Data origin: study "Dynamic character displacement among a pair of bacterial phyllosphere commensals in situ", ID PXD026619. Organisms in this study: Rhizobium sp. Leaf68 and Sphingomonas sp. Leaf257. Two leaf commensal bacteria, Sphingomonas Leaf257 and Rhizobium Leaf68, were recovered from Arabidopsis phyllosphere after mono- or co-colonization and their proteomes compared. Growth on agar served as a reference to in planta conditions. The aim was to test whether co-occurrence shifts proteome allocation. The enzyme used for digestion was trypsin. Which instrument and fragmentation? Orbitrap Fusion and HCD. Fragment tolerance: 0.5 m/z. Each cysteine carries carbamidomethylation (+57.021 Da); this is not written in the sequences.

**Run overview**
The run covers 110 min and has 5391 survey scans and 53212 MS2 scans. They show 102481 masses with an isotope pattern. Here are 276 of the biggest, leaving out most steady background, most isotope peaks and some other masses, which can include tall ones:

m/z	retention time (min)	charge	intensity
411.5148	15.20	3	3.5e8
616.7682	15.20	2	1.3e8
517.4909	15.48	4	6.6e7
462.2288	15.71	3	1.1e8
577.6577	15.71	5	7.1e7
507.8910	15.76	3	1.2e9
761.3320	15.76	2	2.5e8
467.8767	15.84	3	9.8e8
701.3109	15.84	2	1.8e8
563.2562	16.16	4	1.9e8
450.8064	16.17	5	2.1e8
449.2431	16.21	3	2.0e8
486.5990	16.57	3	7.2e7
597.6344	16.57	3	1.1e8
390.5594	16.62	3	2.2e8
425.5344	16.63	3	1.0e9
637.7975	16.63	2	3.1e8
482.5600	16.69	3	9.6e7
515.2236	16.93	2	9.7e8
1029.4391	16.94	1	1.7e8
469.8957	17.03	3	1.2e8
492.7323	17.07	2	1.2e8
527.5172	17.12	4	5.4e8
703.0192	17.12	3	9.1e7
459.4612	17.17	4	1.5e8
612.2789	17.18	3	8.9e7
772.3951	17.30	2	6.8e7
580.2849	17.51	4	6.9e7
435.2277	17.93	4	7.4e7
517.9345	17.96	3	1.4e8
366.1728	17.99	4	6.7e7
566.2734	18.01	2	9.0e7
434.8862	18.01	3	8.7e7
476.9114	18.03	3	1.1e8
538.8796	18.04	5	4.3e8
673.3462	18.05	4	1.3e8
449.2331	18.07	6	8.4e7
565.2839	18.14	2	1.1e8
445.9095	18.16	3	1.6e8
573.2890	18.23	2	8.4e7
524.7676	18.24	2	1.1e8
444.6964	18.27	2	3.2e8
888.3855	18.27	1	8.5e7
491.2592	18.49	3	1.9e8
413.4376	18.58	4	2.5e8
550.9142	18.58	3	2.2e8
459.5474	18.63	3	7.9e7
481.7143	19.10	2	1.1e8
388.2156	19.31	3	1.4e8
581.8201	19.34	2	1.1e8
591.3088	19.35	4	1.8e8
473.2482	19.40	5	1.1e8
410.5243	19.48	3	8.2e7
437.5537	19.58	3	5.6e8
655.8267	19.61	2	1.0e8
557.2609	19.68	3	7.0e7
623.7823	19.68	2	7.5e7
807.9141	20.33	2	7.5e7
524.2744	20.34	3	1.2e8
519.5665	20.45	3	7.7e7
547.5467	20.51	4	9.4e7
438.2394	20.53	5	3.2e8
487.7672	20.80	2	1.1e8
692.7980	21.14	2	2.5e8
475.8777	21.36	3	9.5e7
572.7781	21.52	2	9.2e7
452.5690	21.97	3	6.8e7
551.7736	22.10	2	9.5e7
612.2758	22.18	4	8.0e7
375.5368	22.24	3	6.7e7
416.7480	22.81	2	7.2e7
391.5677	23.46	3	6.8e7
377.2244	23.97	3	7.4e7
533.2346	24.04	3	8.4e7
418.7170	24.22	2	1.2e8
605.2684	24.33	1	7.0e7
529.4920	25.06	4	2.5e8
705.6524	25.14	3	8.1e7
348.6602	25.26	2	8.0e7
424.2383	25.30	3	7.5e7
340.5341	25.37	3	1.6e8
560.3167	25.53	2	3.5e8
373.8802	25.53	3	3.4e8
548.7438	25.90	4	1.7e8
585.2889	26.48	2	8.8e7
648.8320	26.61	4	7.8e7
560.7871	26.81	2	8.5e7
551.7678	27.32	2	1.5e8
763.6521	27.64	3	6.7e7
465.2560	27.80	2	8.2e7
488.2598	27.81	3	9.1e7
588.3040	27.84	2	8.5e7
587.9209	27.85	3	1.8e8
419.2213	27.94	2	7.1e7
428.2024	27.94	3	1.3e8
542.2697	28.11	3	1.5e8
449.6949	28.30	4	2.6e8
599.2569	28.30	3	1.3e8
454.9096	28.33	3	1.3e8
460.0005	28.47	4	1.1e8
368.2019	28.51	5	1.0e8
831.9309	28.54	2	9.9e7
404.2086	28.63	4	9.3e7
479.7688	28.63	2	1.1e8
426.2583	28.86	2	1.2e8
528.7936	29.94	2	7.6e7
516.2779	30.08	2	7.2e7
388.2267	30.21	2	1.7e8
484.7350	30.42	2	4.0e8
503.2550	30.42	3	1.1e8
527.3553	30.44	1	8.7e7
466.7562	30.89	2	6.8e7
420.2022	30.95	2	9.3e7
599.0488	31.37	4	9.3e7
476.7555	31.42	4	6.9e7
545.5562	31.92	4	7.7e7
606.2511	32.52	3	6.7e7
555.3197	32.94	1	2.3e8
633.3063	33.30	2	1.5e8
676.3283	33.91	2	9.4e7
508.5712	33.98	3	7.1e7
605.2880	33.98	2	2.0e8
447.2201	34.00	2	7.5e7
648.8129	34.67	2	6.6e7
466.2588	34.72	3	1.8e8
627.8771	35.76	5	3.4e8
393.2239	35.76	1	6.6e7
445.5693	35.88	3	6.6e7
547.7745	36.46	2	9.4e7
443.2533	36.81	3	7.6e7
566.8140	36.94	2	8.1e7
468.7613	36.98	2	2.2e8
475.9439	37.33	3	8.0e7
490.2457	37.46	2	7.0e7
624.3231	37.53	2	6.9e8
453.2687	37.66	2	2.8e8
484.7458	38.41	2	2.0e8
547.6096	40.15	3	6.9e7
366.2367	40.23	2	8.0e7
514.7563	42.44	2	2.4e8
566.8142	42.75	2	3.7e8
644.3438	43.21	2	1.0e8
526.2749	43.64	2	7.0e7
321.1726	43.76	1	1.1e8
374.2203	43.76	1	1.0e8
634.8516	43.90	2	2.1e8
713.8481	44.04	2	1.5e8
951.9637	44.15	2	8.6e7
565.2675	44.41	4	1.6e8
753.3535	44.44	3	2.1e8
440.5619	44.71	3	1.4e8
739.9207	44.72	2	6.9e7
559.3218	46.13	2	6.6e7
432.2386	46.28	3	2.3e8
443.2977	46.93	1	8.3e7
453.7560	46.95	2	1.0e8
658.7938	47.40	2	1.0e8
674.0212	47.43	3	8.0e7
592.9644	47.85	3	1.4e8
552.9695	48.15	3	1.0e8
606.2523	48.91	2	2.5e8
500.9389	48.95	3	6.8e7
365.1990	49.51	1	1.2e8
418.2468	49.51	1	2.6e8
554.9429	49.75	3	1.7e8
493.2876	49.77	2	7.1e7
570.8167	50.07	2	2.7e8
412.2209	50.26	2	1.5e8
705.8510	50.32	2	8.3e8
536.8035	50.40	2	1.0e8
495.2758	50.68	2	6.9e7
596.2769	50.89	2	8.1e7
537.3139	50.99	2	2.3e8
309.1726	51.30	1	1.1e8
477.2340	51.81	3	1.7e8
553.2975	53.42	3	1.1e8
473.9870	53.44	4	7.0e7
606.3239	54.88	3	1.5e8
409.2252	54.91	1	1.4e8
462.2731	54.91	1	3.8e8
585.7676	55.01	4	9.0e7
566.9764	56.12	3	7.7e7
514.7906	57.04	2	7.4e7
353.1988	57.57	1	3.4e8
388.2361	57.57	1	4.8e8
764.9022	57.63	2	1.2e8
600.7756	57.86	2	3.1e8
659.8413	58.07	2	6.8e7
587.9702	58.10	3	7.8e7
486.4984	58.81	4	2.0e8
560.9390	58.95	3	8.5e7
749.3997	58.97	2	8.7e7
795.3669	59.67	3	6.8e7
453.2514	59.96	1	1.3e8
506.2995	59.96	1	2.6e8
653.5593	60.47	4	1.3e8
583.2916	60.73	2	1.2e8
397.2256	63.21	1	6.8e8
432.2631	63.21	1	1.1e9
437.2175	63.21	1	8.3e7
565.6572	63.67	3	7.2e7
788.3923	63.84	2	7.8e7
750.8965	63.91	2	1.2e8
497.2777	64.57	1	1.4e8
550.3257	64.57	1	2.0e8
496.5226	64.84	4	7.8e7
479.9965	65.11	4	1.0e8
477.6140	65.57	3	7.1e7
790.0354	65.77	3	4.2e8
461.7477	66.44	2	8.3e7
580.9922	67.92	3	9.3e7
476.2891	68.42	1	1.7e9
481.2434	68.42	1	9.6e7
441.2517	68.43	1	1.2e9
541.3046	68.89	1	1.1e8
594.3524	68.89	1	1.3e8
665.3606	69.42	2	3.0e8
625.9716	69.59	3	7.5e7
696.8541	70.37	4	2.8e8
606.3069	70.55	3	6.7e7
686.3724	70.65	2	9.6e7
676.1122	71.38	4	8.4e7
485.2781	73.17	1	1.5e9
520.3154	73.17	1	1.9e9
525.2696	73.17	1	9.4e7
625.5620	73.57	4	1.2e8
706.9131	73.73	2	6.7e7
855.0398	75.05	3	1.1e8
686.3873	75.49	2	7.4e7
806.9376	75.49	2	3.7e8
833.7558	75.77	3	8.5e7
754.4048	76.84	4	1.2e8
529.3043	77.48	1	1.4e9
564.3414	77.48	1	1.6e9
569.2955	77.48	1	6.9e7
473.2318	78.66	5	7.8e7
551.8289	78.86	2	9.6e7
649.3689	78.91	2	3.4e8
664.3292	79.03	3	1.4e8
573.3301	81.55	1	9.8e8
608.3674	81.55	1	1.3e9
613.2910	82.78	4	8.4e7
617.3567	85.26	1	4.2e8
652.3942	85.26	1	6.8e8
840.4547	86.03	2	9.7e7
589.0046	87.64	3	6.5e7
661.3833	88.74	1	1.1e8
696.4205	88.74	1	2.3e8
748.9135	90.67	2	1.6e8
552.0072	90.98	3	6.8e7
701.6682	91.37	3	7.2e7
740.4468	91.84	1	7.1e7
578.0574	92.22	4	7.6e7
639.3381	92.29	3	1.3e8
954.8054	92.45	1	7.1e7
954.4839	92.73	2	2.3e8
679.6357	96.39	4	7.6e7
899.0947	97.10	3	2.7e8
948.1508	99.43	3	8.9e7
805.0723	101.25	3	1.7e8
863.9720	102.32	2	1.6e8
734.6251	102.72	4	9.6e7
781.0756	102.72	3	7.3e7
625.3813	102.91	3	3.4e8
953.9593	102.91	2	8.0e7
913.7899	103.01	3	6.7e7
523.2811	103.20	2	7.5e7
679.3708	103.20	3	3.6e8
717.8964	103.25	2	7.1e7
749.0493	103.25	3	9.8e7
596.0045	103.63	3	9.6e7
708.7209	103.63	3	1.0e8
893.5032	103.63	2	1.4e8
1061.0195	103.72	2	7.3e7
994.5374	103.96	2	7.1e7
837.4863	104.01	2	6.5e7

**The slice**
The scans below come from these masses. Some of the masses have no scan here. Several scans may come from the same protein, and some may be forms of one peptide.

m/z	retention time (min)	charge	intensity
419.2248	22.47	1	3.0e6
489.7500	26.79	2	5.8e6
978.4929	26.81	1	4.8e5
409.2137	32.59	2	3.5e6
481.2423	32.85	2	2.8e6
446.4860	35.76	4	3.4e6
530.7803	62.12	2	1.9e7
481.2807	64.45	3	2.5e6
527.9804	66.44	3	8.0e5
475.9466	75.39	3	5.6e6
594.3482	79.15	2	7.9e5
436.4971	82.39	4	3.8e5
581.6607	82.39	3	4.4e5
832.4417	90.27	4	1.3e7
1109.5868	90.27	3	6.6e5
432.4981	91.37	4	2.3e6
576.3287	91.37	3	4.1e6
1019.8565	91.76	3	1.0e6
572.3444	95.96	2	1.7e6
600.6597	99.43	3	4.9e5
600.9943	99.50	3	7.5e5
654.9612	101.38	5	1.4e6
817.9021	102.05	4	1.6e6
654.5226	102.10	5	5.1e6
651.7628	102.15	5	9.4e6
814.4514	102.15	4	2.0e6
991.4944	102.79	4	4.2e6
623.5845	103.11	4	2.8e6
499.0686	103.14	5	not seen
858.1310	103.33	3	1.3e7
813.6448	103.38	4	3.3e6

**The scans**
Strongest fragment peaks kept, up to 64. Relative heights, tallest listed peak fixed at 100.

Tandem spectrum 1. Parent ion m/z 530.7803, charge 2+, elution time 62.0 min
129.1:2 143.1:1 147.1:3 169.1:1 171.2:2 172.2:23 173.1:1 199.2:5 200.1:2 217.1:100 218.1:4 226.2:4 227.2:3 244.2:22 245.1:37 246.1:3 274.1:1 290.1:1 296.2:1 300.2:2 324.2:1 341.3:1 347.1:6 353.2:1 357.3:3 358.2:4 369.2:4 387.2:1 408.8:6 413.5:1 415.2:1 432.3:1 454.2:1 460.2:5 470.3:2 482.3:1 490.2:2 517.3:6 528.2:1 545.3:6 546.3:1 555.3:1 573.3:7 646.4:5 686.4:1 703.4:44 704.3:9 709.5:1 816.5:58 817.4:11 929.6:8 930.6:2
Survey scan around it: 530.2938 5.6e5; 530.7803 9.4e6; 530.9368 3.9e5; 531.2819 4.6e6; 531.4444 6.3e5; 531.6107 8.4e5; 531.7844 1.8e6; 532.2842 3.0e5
Leading candidate: MLLGECLPK (prob. 0.99)
Protein: a variant or close relative of DNA-directed RNA polymerase subunit beta' (rpoC, A0ABU5LLQ8, Sphingomonas sanguinis)
Annotation:
129.1: y1-H2O
147.1: y1
217.1: a2
226.2: y2-H2O
244.2: y2
245.1: b2
357.3: y3
358.2: b3
408.8: y7++
517.3: y4
646.4: y5
703.4: y6
816.5: y7
817.4: b7
929.6: y8
930.6: y8 M+1

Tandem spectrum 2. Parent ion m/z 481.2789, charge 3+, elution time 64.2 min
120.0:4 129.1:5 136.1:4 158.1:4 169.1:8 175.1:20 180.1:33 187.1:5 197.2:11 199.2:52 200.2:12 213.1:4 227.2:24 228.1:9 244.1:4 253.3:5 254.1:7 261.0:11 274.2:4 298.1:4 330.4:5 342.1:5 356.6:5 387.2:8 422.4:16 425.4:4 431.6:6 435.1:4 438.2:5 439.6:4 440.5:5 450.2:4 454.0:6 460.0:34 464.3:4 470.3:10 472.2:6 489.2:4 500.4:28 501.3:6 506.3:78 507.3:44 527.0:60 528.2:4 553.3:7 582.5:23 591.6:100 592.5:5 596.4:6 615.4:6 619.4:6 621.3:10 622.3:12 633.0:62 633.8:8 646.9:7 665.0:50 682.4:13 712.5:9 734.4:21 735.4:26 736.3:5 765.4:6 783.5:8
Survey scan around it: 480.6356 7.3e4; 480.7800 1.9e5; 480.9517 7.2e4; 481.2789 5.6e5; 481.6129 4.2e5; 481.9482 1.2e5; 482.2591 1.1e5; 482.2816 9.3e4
Leading candidate: LM(ox)ELRAPDIIVR (prob. 0.99)
Protein: DNA-directed RNA polymerase subunit beta' (rpoC, A0ABU5LLQ8, Sphingomonas sanguinis)
Annotation:
175.1: y1
261.0: b2
274.2: y2
387.2: y3
470.3: y8++
500.4: y4
501.3: y4 M+1
527.0: y9++
582.5: y10-H2O++
591.6: y10++
615.4: y5
665.0: y11++
712.5: y6
783.5: y7

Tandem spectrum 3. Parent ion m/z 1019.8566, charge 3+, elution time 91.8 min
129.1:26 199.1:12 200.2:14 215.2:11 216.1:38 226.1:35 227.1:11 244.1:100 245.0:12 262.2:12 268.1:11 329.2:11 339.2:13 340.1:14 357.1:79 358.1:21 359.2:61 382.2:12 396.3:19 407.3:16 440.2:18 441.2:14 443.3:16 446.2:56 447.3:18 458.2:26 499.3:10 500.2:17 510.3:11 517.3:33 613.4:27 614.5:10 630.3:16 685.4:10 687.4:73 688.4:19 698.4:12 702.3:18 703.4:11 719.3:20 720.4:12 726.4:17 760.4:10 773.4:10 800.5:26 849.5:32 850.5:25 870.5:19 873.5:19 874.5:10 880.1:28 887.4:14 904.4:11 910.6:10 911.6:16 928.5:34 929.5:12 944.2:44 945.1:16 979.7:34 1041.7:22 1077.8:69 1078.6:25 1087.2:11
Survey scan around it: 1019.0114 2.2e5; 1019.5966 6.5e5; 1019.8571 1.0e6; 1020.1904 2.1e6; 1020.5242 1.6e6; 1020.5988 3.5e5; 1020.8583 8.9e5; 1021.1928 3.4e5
Leading candidate: NELTNFANPVAKPETFDQIQIGIASPDK (prob. 0.99)
Protein: DNA-directed RNA polymerase subunit beta' (rpoC, A0ABU5LLQ8, Sphingomonas sanguinis)
Annotation:
129.1: y1-H2O
216.1: a2
226.1: b2-H2O
244.1: b2
262.2: y2
329.2: a3
339.2: b3-H2O
340.1: b3-NH3
357.1: b3
358.1: b3 M+1
359.2: y3
440.2: b4-H2O
446.2: y4
447.3: y4 M+1
458.2: b4
500.2: y5-NH3
517.3: y5
613.4: y6-NH3
614.5: y6-NH3 M+1
630.3: y6
687.4: y7
688.4: y7 M+1
702.3: b6-NH3
703.4: b6-NH3 M+1
719.3: b6
720.4: b6 M+1
800.5: y8
880.1: y16++
887.4: b16++ or b8-NH3
904.4: b8
928.5: y9
929.5: y9 M+1
944.2: y17++
979.7: y18++
1041.7: y10
1077.8: y20++

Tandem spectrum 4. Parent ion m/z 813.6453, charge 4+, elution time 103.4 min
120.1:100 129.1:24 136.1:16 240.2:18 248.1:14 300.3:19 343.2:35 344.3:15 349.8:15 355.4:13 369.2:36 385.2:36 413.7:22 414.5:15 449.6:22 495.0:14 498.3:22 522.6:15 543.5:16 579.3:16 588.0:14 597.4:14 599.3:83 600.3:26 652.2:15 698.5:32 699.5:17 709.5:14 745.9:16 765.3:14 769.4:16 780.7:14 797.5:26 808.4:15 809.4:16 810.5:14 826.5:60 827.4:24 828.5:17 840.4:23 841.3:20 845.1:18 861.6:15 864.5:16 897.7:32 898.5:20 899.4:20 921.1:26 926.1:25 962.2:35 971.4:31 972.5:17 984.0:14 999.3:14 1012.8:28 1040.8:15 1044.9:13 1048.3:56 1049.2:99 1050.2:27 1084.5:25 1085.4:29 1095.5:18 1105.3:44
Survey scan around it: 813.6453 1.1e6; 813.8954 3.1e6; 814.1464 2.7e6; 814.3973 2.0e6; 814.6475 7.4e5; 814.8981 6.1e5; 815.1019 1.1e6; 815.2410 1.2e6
Leading candidate: (pyro)-QKEPGEGMMLADMEEVHQALFAGAVTLHTK (prob. 0.99)
Protein: a variant or close relative of DNA-directed RNA polymerase subunit beta' (rpoC, A0ABU5LLQ8, Sphingomonas sanguinis)
Annotation:
120.1: imm F
129.1: y1-H2O
240.2: b2
248.1: y2
300.3: y5++
349.8: y6++
355.4: b7++
369.2: b3
385.2: y3
498.3: y4
599.3: y5
600.3: y5 M+1
698.5: y6
699.5: y6 M+1
709.5: b7
769.4: y7
826.5: y8
827.4: y8 M+1
840.4: b8
861.6: y16++
897.7: y9
898.5: y9 M+1
926.1: y17++
962.2: y27+++
971.4: b9
972.5: b9 M+1
1048.3: b19++
1049.2: y19++
1084.5: b10
1095.5: b20-H2O++

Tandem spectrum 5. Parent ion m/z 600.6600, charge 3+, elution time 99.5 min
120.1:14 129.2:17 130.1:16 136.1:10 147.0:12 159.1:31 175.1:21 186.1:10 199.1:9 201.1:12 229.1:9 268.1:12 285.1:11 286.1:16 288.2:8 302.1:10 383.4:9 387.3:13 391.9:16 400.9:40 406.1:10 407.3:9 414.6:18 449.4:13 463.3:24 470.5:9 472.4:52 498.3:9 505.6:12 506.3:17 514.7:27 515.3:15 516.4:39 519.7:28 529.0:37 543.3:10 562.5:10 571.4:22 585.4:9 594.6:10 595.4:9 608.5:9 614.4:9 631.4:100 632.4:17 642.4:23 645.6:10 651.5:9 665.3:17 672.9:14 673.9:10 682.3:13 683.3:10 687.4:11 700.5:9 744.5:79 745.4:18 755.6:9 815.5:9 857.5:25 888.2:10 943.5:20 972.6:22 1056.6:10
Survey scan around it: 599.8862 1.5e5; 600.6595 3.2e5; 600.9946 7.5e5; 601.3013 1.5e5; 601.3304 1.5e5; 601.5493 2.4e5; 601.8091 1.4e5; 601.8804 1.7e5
Leading candidate: ERKEVWDILDEVIR (prob. 0.99)
Protein: DNA-directed RNA polymerase subunit beta' (rpoC, A0ABU5LLQ8, Sphingomonas sanguinis)
Annotation:
159.1: imm W
175.1: y1
268.1: b2-H2O
286.1: b2
288.2: y2
387.3: y3
463.3: b7-H2O++
472.4: b7++
515.3: a4
516.4: y4
529.0: b8++
543.3: b4
585.4: b9++
614.4: y5-NH3 or a5
631.4: y5
632.4: y5 M+1
642.4: b5
744.5: y6
745.4: y6 M+1
857.5: y7
943.5: b7
972.6: y8
1056.6: b8

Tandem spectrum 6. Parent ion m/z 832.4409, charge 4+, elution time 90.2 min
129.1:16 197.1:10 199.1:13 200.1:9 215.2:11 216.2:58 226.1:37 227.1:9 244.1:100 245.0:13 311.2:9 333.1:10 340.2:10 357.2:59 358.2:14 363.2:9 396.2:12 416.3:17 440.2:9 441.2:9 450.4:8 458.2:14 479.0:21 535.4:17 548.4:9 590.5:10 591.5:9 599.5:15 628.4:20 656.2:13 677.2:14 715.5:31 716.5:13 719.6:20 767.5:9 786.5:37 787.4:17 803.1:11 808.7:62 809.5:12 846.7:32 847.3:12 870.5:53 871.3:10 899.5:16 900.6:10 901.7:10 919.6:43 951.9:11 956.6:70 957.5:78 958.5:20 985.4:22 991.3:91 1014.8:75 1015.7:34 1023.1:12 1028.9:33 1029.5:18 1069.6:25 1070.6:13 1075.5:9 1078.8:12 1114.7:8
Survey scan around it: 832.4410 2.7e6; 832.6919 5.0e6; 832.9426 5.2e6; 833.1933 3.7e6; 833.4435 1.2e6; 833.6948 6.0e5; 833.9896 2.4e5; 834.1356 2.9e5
Against scan 3, this peptide measures about 269.19 Da heavier. Recurring here: that scan's b2, b3 and b4. Moved by the same mass: that scan's y3 to 628.4 (y5 here), y4 to 715.5 (y6 here), y5 to 786.5 (y7 here), y6 to 899.5 (y8 here), y7 to 956.6 (y9 here).
Leading candidate: NELTNFANPVAKPETFDQIQIGIASPDKIR (prob. 0.99)
Protein: DNA-directed RNA polymerase subunit beta' (rpoC, A0ABU5LLQ8, Sphingomonas sanguinis)
Annotation:
216.2: a2
226.1: b2-H2O
244.1: b2
340.2: b3-NH3
357.2: b3
358.2: b3 M+1
416.3: y3
440.2: b4-H2O
450.4: y8++
458.2: b4
479.0: y9++
535.4: y10++
599.5: y11++
628.4: y5
715.5: y6
716.5: y6 M+1
786.5: y7
787.4: y7 M+1
808.7: y22+++
846.7: y23+++
870.5: y24+++
899.5: y8
900.6: y8 M+1
901.7: y16++
956.6: y9
1014.8: y18++
1028.9: y28+++
1069.6: y10
1070.6: y10 M+1
1078.8: y19++

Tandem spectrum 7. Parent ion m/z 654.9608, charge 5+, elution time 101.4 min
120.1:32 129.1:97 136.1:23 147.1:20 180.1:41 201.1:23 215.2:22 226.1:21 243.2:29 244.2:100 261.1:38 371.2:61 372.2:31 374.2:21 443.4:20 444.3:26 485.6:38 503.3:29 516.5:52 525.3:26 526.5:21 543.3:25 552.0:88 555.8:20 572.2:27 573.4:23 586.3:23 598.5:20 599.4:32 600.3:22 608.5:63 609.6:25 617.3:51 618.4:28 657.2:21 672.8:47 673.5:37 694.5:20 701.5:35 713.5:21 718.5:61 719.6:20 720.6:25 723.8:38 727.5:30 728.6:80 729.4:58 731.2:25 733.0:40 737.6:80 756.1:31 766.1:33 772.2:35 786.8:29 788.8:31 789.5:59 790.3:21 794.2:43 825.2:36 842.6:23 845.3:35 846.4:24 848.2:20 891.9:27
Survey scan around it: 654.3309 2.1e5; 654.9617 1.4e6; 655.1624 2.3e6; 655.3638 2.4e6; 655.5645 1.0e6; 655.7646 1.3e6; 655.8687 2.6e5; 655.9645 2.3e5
Leading candidate: IM(ox)LENLDLEGEKVALLEELATTKSELKPK (prob. 0.99)
Protein: DNA-directed RNA polymerase subunit beta' (rpoC, A0ABU5LLQ8, Sphingomonas sanguinis)
Annotation:
129.1: y1-H2O
147.1: y1
226.1: y2-H2O
243.2: b2-H2O or y4++
244.2: y2
261.1: b2
374.2: b3
485.6: y4
503.3: b4
516.5: y9++
617.3: b5
701.5: y6
737.6: y13++
786.8: b14++
794.2: y14++
845.3: b7
846.4: b7 M+1

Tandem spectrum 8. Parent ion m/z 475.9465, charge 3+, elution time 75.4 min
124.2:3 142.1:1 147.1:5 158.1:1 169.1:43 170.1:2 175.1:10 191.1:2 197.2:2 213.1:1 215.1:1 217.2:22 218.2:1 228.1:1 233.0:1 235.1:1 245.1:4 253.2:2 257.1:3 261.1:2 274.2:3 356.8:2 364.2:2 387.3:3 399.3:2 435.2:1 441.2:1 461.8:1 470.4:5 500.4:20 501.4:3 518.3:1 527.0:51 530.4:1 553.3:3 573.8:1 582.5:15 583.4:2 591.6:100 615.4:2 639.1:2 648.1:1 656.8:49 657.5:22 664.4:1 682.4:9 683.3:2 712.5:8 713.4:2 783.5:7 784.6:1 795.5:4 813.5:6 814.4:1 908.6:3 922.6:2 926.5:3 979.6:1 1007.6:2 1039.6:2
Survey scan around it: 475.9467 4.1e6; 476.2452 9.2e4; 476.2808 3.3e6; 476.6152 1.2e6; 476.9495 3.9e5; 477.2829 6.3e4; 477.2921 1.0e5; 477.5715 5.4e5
Relative to scan 2, the neutral mass is about 16.00 Da lighter. Recurring here: scan 2's y2, y3, y4, y5, y6, y7, y9++ and y10++. Moved by the same mass, divided by the ion's charge: that scan's b2 to 245.1, y11++ to 656.8.
Leading candidate: LMELRAPDIIVR (prob. 0.99)
Protein: DNA-directed RNA polymerase subunit beta' (rpoC, A0ABU5LLQ8, Sphingomonas sanguinis)
Annotation:
175.1: y1
217.2: a2
245.1: b2
257.1: y2-NH3
274.2: y2
387.3: y3
500.4: y4
501.4: y4 M+1
527.0: y9++
582.5: y10-H2O++
591.6: y10++
615.4: y5
656.8: y11++
712.5: y6
713.4: y6 M+1
783.5: y7
784.6: y7 M+1
908.6: b8-H2O
926.5: b8
1039.6: b9

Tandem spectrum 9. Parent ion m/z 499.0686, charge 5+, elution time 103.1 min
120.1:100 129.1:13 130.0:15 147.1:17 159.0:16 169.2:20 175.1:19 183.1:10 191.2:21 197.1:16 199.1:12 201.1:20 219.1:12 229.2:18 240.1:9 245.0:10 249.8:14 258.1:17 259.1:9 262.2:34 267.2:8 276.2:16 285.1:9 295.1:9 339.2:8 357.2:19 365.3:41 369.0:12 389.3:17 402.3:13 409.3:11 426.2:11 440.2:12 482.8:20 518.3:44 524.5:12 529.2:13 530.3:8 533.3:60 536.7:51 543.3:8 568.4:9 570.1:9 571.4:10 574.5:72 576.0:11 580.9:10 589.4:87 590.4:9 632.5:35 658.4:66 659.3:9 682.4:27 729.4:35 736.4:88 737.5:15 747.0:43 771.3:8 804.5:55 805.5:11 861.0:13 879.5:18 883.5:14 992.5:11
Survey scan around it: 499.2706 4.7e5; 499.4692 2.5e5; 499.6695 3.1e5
Leading candidate: KEVWDILDEVIREHPVMLNR (prob. 0.99)
Protein: DNA-directed RNA polymerase subunit beta' (rpoC, A0ABU5LLQ8, Sphingomonas sanguinis)
Annotation:
159.0: imm W
175.1: y1
258.1: b2
267.2: y4++
339.2: b3-H2O
357.2: b3
365.3: y6++
402.3: y3
533.3: y4
536.7: y13+++
543.3: b4
574.5: y14+++
632.5: y5 or y10++
658.4: b5
659.3: b5 M+1
682.4: y11++
729.4: y6
747.0: y12++
771.3: b6
804.5: y13++
861.0: y14++

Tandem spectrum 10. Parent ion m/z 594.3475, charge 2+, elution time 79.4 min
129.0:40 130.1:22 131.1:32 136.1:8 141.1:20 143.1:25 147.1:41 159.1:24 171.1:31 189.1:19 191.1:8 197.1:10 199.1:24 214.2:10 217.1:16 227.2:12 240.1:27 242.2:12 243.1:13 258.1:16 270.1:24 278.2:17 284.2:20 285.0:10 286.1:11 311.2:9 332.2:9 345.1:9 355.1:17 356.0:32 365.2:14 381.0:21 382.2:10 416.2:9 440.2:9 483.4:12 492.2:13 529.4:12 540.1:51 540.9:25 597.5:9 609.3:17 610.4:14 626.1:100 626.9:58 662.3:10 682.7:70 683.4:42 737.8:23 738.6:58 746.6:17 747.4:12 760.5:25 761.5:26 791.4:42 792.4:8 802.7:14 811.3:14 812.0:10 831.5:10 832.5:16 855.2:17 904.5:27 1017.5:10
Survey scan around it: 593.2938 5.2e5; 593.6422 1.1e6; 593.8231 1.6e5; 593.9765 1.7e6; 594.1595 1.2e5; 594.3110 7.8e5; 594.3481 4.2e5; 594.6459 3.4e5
Leading candidate: VALLEELATTK (prob. 0.75)
Protein: DNA-directed RNA polymerase subunit beta' (rpoC, A0ABU5LLQ8, Sphingomonas sanguinis), if the peptide is right
Annotation:
129.0: y1-H2O
143.1: a2
147.1: y1
171.1: b2
284.2: b3
332.2: y3-NH3 or y6++
662.3: y6
791.4: y7
792.4: y7 M+1
904.5: y8
1017.5: y9

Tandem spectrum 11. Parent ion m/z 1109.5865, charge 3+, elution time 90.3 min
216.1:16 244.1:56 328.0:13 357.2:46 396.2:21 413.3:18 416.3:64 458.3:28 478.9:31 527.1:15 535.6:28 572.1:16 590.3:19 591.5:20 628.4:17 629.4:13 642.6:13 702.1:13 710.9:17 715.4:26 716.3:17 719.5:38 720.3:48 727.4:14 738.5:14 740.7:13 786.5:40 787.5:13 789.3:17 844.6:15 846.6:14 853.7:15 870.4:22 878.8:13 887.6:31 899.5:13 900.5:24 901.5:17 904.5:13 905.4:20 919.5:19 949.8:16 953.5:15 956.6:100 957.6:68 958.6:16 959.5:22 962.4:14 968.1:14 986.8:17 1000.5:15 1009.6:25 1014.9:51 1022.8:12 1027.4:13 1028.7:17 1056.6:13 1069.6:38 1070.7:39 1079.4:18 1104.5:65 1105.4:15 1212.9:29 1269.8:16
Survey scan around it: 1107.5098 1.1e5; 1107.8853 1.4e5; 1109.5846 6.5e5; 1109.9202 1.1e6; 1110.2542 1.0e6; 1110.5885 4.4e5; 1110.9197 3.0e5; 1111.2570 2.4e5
The same neutral mass as scan 6, in a different charge state and at about the same time. The peaks in common include that scan's y7, y8, y9, y9++, y10, y10++, y18++ and y24+++.
Leading candidate: NELTNFANPVAKPETFDQIQIGIASPDKIR (prob. 0.99)
Protein: DNA-directed RNA polymerase subunit beta' (rpoC, A0ABU5LLQ8, Sphingomonas sanguinis)
Annotation:
216.1: a2
244.1: b2
357.2: b3
416.3: y3
458.3: b4
478.9: y9++
535.6: y10++
628.4: y5
715.4: y6
719.5: y19+++ or b6
786.5: y7
787.5: y7 M+1
870.4: y24+++
887.6: b16++
899.5: y8
904.5: b8
956.6: y9
957.6: y9 M+1
1014.9: y18++
1056.6: b19-H2O++
1069.6: y10

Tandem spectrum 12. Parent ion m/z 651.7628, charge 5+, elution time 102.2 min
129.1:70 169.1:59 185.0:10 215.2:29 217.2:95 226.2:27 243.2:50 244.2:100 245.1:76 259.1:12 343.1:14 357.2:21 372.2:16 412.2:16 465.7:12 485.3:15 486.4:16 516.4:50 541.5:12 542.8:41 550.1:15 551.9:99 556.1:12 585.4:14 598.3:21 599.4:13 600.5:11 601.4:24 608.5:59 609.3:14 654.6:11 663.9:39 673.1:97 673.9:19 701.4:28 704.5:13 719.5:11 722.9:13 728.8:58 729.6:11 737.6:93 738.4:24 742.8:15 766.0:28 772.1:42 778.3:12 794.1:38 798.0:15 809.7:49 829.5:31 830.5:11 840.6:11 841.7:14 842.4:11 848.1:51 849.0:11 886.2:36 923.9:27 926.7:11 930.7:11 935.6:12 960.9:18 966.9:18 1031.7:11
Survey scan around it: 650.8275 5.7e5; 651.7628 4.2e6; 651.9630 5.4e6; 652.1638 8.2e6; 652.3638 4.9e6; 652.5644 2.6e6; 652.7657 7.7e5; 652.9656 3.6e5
Against scan 7, this peptide measures about 15.99 Da lighter. Recurring here: scan 7's y2, y4, y6, y9++, y13++ and y14++. Shifted by that mass: scan 7's b5 to 601.4.
Leading candidate: IMLENLDLEGEKVALLEELATTKSELKPK (prob. 0.99)
Protein: DNA-directed RNA polymerase subunit beta' (rpoC, A0ABU5LLQ8, Sphingomonas sanguinis)
Annotation:
129.1: y1-H2O
217.2: a2
226.2: y2-H2O
243.2: y4++
244.2: y2
372.2: y3
465.7: y8++
485.3: y4
516.4: y9++
551.9: y10++
601.4: b5
608.5: y11++
673.1: y12++
701.4: y6
728.8: y20+++
737.6: y13++
742.8: b13++
772.1: y21+++
778.3: b14++
794.1: y14++
809.7: y22+++
829.5: y7
830.5: y7 M+1
848.1: y23+++
886.2: y16++
926.7: y17-H2O++
930.7: y8
935.6: y17++
1031.7: y9

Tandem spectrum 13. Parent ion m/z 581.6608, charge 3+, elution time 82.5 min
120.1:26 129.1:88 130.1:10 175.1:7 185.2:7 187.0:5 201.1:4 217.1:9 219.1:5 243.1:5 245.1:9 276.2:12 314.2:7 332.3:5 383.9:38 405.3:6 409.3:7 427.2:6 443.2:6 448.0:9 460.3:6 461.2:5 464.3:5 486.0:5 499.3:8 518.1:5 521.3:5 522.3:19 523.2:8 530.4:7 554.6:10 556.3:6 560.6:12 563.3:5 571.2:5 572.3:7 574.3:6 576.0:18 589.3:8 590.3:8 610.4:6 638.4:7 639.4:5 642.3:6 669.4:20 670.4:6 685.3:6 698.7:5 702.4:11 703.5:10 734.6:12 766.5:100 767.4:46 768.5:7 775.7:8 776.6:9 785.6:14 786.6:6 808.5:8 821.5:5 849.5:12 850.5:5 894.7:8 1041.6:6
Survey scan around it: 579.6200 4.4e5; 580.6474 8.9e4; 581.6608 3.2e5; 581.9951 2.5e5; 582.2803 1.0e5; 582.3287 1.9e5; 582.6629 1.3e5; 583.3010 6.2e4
Leading candidate: KM(ox)ALELFKPFIYAR (prob. 0.99)
Protein: DNA-directed RNA polymerase subunit beta' (rpoC, A0ABU5LLQ8, Sphingomonas sanguinis)
Annotation:
120.1: imm F
175.1: y1
276.2: b2
383.9: y6++
409.3: y3
448.0: y7++
460.3: b4
521.3: y8++
522.3: y4
523.2: y4 M+1
572.3: b5-NH3
576.0: parent-H2O+++
589.3: b5
669.4: y5
670.4: y5 M+1
702.4: b6
734.6: y12++
766.5: y6
767.4: y6 M+1
849.5: b7
850.5: b7 M+1
894.7: y7
1041.6: y8

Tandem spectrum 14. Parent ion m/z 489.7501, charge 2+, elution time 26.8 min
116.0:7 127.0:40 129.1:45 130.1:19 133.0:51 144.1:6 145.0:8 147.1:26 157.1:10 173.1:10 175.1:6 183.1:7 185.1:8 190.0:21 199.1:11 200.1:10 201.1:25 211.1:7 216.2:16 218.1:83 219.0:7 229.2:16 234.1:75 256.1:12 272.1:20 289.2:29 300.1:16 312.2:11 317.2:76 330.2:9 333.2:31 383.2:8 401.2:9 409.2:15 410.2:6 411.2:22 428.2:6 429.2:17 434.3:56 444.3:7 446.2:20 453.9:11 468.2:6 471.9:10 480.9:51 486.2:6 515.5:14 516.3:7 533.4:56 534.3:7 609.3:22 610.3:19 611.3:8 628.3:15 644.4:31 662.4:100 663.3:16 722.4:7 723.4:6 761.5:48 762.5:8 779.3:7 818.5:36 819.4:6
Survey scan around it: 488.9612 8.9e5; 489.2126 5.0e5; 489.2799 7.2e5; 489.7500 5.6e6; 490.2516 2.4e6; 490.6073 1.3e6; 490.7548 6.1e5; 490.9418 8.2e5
Leading candidate: CGVEVTVSK (prob. 0.99)
Protein: DNA-directed RNA polymerase subunit beta' (rpoC, A0ABU5LLQ8, Sphingomonas sanguinis)
Annotation:
129.1: y1-H2O
133.0: a1
147.1: y1
190.0: a2
216.2: y2-H2O
218.1: b2
234.1: y2
289.2: a3
317.2: b3
333.2: y3
428.2: b4-H2O
434.3: y4
446.2: b4
480.9: parent-H2O++
533.4: y5
534.3: y5 M+1
628.3: b6-H2O
662.4: y6
663.3: y6 M+1
761.5: y7
762.5: y7 M+1
818.5: y8
819.4: y8 M+1

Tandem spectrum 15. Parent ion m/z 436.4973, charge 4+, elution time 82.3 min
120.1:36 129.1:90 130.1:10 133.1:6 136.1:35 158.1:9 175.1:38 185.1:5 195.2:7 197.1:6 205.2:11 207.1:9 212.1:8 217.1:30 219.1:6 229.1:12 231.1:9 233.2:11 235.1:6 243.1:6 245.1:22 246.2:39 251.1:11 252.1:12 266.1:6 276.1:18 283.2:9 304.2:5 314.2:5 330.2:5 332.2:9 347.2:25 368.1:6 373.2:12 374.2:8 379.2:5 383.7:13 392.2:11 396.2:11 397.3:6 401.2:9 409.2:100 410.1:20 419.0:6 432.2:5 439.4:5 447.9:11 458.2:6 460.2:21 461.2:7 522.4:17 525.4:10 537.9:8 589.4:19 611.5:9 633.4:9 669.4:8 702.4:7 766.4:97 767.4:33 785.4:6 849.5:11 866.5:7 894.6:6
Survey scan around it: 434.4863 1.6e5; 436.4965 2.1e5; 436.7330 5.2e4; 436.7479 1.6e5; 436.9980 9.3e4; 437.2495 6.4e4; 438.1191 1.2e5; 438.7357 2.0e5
The same neutral mass as scan 13, at another charge and at about the same time. Recurring here: scan 13's y1, y3, y4, y5, y6, y6++, y7 and y7++.
Leading candidate: KM(ox)ALELFKPFIYAR (prob. 0.99)
Protein: DNA-directed RNA polymerase subunit beta' (rpoC, A0ABU5LLQ8, Sphingomonas sanguinis)
Annotation:
120.1: imm F
136.1: imm Y
158.1: y1-NH3
175.1: y1
205.2: y3++
229.1: y2-NH3
231.1: b4++
246.2: y2
276.1: b2
330.2: b3-NH3
347.2: b3
383.7: y6++
392.2: y3-NH3
409.2: y3
410.1: y3 M+1
447.9: y7++
460.2: b4
461.2: b4 M+1
522.4: y4
537.9: b9++
589.4: b5
611.5: b10++
633.4: y10-H2O++
669.4: y5
702.4: b6
766.4: y6
767.4: y6 M+1
849.5: b7
894.6: y7

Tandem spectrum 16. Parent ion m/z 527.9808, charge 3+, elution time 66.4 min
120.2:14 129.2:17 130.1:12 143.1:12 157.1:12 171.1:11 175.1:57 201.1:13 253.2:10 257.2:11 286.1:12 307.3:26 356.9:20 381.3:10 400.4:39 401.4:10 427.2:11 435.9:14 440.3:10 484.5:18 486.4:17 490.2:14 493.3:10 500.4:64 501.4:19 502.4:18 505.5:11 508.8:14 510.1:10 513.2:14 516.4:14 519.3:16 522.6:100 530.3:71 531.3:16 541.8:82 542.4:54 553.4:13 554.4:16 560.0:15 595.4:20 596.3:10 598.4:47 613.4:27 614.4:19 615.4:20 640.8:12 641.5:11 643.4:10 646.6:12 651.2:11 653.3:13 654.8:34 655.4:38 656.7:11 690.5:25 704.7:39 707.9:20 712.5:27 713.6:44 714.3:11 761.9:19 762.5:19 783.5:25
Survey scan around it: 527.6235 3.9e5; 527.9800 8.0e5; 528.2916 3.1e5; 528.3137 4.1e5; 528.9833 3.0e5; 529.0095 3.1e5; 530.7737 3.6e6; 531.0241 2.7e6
Against scan 8, this peptide measures about 156.10 Da heavier. Shared peaks include that scan's y1, y4, y5, y6 and y7.
Leading candidate: RLMELRAPDIIVR (prob. 0.99)
Protein: DNA-directed RNA polymerase subunit beta' (rpoC, A0ABU5LLQ8, Sphingomonas sanguinis)
Annotation:
129.2: a1
157.1: y1-H2O
175.1: y1
253.2: b2-NH3
257.2: y2-NH3
356.9: y6++
400.4: b6++
435.9: b7++
484.5: b8++
500.4: y4
501.4: y4 M+1
530.3: b4
531.3: b4 M+1
541.8: b9++
598.4: b10++
615.4: y5
643.4: b5
654.8: b11++
704.7: b12++
712.5: y6
713.6: y12++
783.5: y7

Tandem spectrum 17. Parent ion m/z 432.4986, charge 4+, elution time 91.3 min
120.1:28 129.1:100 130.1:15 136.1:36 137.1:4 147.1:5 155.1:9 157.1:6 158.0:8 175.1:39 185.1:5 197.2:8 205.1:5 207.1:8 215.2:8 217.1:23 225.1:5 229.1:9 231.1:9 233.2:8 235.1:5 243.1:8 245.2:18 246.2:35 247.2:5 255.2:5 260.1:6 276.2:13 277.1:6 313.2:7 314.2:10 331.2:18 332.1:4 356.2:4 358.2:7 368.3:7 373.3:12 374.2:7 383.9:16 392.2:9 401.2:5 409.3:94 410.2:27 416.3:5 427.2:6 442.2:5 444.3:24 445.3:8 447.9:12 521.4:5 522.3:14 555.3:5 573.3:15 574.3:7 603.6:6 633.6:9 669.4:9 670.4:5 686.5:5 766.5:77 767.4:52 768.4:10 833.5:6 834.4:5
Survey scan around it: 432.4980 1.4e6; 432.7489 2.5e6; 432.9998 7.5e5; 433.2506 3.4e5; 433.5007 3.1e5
Relative to scan 15, this peptide measures about 15.99 Da lighter. The peaks in common include scan 15's y2, y3, y3++, y4, y5, y6, y6++ and y7++. Moved by the same mass: scan 15's b2 to 260.1, b3 to 331.2, b4 to 444.3, b5 to 573.3, b6 to 686.5.
Leading candidate: KMALELFKPFIYAR (prob. 0.99)
Protein: DNA-directed RNA polymerase subunit beta' (rpoC, A0ABU5LLQ8, Sphingomonas sanguinis)
Annotation:
120.1: imm F
136.1: imm Y
175.1: y1
205.1: y3++
229.1: y2-NH3
243.1: b2-NH3
246.2: y2
260.1: b2
313.2: b3-H2O
314.2: b3-NH3
331.2: b3
383.9: y6++
392.2: y3-NH3
409.3: y3
410.2: y3 M+1
416.3: a4
427.2: b4-NH3
444.3: b4
445.3: b4 M+1
447.9: y7++
522.3: y4
555.3: b5-H2O
573.3: b5
574.3: b5 M+1
633.6: y10-H2O++
669.4: y5
670.4: y5 M+1
686.5: b6
766.5: y6
833.5: b7

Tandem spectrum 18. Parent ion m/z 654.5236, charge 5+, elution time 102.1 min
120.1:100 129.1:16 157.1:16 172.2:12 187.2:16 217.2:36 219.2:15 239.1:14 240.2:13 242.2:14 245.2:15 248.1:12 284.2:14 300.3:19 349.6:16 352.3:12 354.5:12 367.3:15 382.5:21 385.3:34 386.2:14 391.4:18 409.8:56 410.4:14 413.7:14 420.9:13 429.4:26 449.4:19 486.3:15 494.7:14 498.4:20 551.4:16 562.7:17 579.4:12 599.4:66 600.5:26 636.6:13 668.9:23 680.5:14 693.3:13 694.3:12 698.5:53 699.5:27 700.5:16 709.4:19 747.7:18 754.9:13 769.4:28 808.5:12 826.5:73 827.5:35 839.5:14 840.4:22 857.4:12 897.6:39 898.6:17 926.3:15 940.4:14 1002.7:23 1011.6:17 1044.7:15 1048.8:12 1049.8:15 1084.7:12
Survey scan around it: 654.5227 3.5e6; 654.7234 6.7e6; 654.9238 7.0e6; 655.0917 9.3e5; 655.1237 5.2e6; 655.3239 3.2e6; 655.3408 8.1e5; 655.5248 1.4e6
Relative to scan 4, the neutral mass is about 17.03 Da heavier. Recurring here: scan 4's y4, y5, y5++, y6, y7, y8, y9 and y17++. Moved by the same mass: that scan's b8 to 857.4.
Leading candidate: QKEPGEGMMLADMEEVHQALFAGAVTLHTK (prob. 0.99)
Protein: a variant or close relative of DNA-directed RNA polymerase subunit beta' (rpoC, A0ABU5LLQ8, Sphingomonas sanguinis)
Annotation:
120.1: imm F
129.1: y1-H2O or b2++
242.2: b4++
248.1: y2
300.3: y5++
367.3: y3-H2O
385.3: y3
429.4: b8++
449.4: y9++
498.4: y4
551.4: b10++
579.4: y11++
599.4: y5
600.5: y5 M+1
680.5: y6-H2O
698.5: y6
699.5: y6 M+1
709.4: b7-NH3
747.7: y14++
769.4: y7
808.5: y8-H2O
826.5: y8
827.5: y8 M+1
840.4: b8-NH3
857.4: b8
897.6: y9
898.6: y9 M+1
926.3: y17++
1044.7: y10
1084.7: y20++

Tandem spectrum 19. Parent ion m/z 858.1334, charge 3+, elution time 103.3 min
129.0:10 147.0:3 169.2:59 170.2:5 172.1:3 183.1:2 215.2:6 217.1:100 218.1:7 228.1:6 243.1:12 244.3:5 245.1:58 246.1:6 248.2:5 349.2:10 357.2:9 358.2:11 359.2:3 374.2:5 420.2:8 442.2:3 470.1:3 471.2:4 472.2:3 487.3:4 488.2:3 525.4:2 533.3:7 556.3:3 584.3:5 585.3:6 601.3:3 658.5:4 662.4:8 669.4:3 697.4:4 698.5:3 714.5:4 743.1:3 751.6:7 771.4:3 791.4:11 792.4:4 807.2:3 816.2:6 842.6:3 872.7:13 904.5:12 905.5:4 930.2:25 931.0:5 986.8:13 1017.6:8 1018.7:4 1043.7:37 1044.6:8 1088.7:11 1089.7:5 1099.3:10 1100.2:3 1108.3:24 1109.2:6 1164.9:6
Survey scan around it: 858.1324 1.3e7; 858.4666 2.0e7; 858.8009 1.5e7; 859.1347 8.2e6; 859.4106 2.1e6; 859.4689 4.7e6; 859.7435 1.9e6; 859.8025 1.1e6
Relative to scan 12, this peptide measures about 682.40 Da lighter. Recurring here: that scan's b5. Moved by the same mass: that scan's y7 to 147.0 (y1 here), y8 to 248.2 (y2 here), y9 to 349.2 (y3 here).
Leading candidate: IMLENLDLEGEKVALLEELATTK (prob. 0.99)
Protein: DNA-directed RNA polymerase subunit beta' (rpoC, A0ABU5LLQ8, Sphingomonas sanguinis)
Annotation:
129.0: y1-H2O
147.0: y1
217.1: a2
245.1: b2
248.2: y2
349.2: y3
358.2: b3
359.2: b3 M+1
420.2: y4
487.3: b4
533.3: y5
584.3: b5-NH3
601.3: b5
658.5: y12++
662.4: y6
697.4: b6-NH3
714.5: b6
751.6: y14++
791.4: y7
792.4: y7 M+1
816.2: y15++
872.7: y16++
904.5: y8
905.5: y8 M+1
930.2: y17++
986.8: y18++
1017.6: y9
1018.7: y9 M+1
1043.7: y19++
1088.7: y10
1089.7: y10 M+1
1099.3: y20-H2O++
1108.3: y20++
1164.9: y21++

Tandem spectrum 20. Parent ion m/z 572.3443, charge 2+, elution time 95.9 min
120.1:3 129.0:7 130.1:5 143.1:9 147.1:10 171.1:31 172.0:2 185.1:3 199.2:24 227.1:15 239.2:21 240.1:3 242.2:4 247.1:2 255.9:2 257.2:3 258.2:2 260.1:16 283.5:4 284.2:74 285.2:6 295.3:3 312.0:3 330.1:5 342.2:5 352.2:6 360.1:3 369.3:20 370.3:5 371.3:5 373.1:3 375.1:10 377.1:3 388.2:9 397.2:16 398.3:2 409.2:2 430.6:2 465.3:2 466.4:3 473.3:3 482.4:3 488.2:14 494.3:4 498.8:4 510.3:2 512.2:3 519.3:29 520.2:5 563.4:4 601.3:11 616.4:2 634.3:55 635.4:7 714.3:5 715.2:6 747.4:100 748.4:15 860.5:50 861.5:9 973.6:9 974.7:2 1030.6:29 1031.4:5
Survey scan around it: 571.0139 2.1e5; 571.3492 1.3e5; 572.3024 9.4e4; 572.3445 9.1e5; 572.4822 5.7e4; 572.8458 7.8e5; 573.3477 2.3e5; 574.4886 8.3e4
Leading candidate: IGLLLDMQLK (prob. 0.99)
Protein: DNA-directed RNA polymerase subunit beta' (rpoC, A0ABU5LLQ8, Sphingomonas sanguinis)
Annotation:
129.0: y1-H2O
143.1: a2
147.1: y1
171.1: b2
242.2: y2-H2O
260.1: y2
284.2: b3
369.3: a4
371.3: y3-NH3
388.2: y3
397.2: b4
398.3: b4 M+1
510.3: b5
519.3: y4
520.2: y4 M+1
563.4: parent-H2O++
616.4: y5-H2O
634.3: y5
635.4: y5 M+1
747.4: y6
748.4: y6 M+1
860.5: y7
861.5: y7 M+1
973.6: y8
974.7: y8 M+1
1030.6: y9
1031.4: y9 M+1

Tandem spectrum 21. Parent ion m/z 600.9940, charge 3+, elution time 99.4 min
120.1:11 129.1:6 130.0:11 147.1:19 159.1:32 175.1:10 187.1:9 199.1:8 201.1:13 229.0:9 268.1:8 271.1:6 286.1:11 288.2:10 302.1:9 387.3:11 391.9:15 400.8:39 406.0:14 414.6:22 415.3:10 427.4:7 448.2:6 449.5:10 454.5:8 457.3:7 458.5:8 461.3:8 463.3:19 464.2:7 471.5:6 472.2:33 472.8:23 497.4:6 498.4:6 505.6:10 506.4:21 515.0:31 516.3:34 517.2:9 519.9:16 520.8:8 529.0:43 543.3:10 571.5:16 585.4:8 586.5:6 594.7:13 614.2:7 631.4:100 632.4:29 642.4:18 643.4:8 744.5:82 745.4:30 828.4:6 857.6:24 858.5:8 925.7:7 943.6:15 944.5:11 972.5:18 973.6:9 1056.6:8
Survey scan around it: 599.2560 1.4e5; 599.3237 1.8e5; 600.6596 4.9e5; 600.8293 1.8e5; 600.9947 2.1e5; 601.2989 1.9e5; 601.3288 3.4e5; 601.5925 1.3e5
Leading candidate: ERKEVWDILDEVIR with an M+1 precursor (prob. 0.99)
Protein: DNA-directed RNA polymerase subunit beta' (rpoC, A0ABU5LLQ8, Sphingomonas sanguinis)
Annotation:
159.1: imm W
175.1: y1
271.1: y2-NH3
286.1: b2
288.2: y2
387.3: y3
463.3: b7-H2O++
472.2: b7++ or b11+++
516.3: y4
517.2: y4 M+1
519.9: b8-H2O++
529.0: b8++
543.3: b4
585.4: b9++
594.7: parent-H2O+++
631.4: y5
632.4: y5 M+1
642.4: b5
643.4: b5 M+1
744.5: y6
745.4: y6 M+1
828.4: b6
857.6: y7
858.5: y7 M+1
943.6: b7
944.5: b7 M+1
972.5: y8
973.6: y8 M+1
1056.6: b8

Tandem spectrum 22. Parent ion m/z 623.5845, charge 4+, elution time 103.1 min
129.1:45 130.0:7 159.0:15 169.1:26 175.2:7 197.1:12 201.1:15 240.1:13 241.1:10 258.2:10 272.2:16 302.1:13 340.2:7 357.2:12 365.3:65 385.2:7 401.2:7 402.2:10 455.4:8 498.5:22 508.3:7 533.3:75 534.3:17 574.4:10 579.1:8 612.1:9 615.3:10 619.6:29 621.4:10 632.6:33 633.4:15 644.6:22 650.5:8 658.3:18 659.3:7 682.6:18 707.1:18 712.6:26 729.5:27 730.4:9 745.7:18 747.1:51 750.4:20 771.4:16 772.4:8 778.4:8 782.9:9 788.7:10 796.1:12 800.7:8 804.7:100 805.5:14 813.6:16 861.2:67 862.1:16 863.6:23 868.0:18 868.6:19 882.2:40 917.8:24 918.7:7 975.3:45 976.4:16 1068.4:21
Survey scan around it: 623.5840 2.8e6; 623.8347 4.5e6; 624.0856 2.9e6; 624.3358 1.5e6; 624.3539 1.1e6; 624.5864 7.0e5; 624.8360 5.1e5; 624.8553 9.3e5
Same neutral mass as scan 9, at another charge and at about the same time. Recurring here: scan 9's y3, y4, y6, y6++, y11++, y12++, y13++ and y14++.
Leading candidate: KEVWDILDEVIREHPVMLNR (prob. 0.99)
Protein: DNA-directed RNA polymerase subunit beta' (rpoC, A0ABU5LLQ8, Sphingomonas sanguinis)
Annotation:
159.0: imm W
175.2: y1
240.1: b2-H2O
258.2: b2
272.2: b4++ or y2-NH3
340.2: b3-NH3
357.2: b3
365.3: y6++
385.2: y3-NH3
402.2: y3
455.4: y11+++
498.5: y8++ or y12+++
533.3: y4
534.3: y4 M+1
632.6: y5 or y10++
650.5: y16+++
658.3: b5
659.3: b5 M+1
682.6: y11++
729.5: y6
730.4: y6 M+1
745.7: y18+++
747.1: y12++
771.4: b6
772.4: b6 M+1
788.7: y19+++
804.7: y13++
813.6: b13++
861.2: y14++
882.2: b14++
917.8: y15++
975.3: y16++
1068.4: y17++

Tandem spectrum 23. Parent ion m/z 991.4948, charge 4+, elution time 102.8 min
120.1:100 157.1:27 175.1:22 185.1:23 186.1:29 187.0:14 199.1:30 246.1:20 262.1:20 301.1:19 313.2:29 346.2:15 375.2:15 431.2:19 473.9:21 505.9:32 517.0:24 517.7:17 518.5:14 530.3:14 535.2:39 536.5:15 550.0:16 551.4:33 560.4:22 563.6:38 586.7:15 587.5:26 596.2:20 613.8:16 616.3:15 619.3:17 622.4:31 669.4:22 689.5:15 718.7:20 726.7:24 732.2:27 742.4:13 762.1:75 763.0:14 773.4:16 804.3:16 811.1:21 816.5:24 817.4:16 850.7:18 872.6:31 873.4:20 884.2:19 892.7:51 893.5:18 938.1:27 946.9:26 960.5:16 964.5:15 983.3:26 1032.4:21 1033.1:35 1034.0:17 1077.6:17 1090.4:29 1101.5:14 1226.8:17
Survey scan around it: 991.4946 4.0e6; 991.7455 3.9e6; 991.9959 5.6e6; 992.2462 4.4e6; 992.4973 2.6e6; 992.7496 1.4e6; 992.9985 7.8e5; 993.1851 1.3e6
Leading candidate: AIQLHPLVCSAFNADFDGDQMAVHVPLSLEAQLEAR (prob. 0.99)
Protein: DNA-directed RNA polymerase subunit beta' (rpoC, A0ABU5LLQ8, Sphingomonas sanguinis)
Annotation:
120.1: imm F
157.1: a2 or y1-H2O
175.1: y1
185.1: b2
246.1: y2
313.2: b3
375.2: y3
517.0: b9++
560.4: b10++
613.8: y11++
616.3: y5
669.4: b12++ or y6-H2O
762.1: b14++
773.4: b7
816.5: y7
872.6: b8
873.4: b8 M+1
1090.4: y20++
1226.8: y11

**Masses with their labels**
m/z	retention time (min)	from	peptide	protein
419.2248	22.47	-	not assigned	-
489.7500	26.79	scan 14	CGVEVTVSK	rpoC
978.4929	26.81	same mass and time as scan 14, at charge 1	CGVEVTVSK	rpoC
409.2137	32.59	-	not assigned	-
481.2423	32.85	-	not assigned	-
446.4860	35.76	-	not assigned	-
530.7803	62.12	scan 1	MLLGECLPK	a variant or close relative of rpoC
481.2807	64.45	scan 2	LM(ox)ELRAPDIIVR	rpoC
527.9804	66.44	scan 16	RLMELRAPDIIVR	rpoC
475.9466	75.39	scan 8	LMELRAPDIIVR	rpoC
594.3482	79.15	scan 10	VALLEELATTK (uncertain)	rpoC, if the peptide is right
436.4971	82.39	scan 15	KM(ox)ALELFKPFIYAR	rpoC
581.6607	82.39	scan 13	KM(ox)ALELFKPFIYAR	rpoC
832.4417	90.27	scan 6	NELTNFANPVAKPETFDQIQIGIASPDKIR	rpoC
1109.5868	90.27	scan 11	NELTNFANPVAKPETFDQIQIGIASPDKIR	rpoC
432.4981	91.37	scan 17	KMALELFKPFIYAR	rpoC
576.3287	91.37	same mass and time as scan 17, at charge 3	KMALELFKPFIYAR	rpoC
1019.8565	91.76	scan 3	NELTNFANPVAKPETFDQIQIGIASPDK	rpoC
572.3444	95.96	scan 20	IGLLLDMQLK	rpoC
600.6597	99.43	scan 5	ERKEVWDILDEVIR	rpoC
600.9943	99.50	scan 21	ERKEVWDILDEVIR with an M+1 precursor	rpoC
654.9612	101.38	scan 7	IM(ox)LENLDLEGEKVALLEELATTKSELKPK	rpoC
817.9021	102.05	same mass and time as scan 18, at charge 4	QKEPGEGMMLADMEEVHQALFAGAVTLHTK	a variant or close relative of rpoC
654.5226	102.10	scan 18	QKEPGEGMMLADMEEVHQALFAGAVTLHTK	a variant or close relative of rpoC
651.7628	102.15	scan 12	IMLENLDLEGEKVALLEELATTKSELKPK	rpoC
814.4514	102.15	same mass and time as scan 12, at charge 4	IMLENLDLEGEKVALLEELATTKSELKPK	rpoC
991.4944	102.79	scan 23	AIQLHPLVCSAFNADFDGDQMAVHVPLSLEAQLEAR	rpoC
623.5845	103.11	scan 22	KEVWDILDEVIREHPVMLNR	rpoC
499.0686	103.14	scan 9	KEVWDILDEVIREHPVMLNR	rpoC
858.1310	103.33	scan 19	IMLENLDLEGEKVALLEELATTK	rpoC
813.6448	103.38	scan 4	(pyro)-QKEPGEGMMLADMEEVHQALFAGAVTLHTK	a variant or close relative of rpoC

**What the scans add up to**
- Scans 1, 2, 3, 4, 5, 6, 7, 8, 9, 11, 12, 13, 14, 15, 16, 17, 18, 19, 20, 21, 22 and 23: 14 peptides of DNA-directed RNA polymerase subunit beta' (rpoC, A0ABU5LLQ8, Sphingomonas sanguinis) or of its close relatives. Scan 10 may belong here too.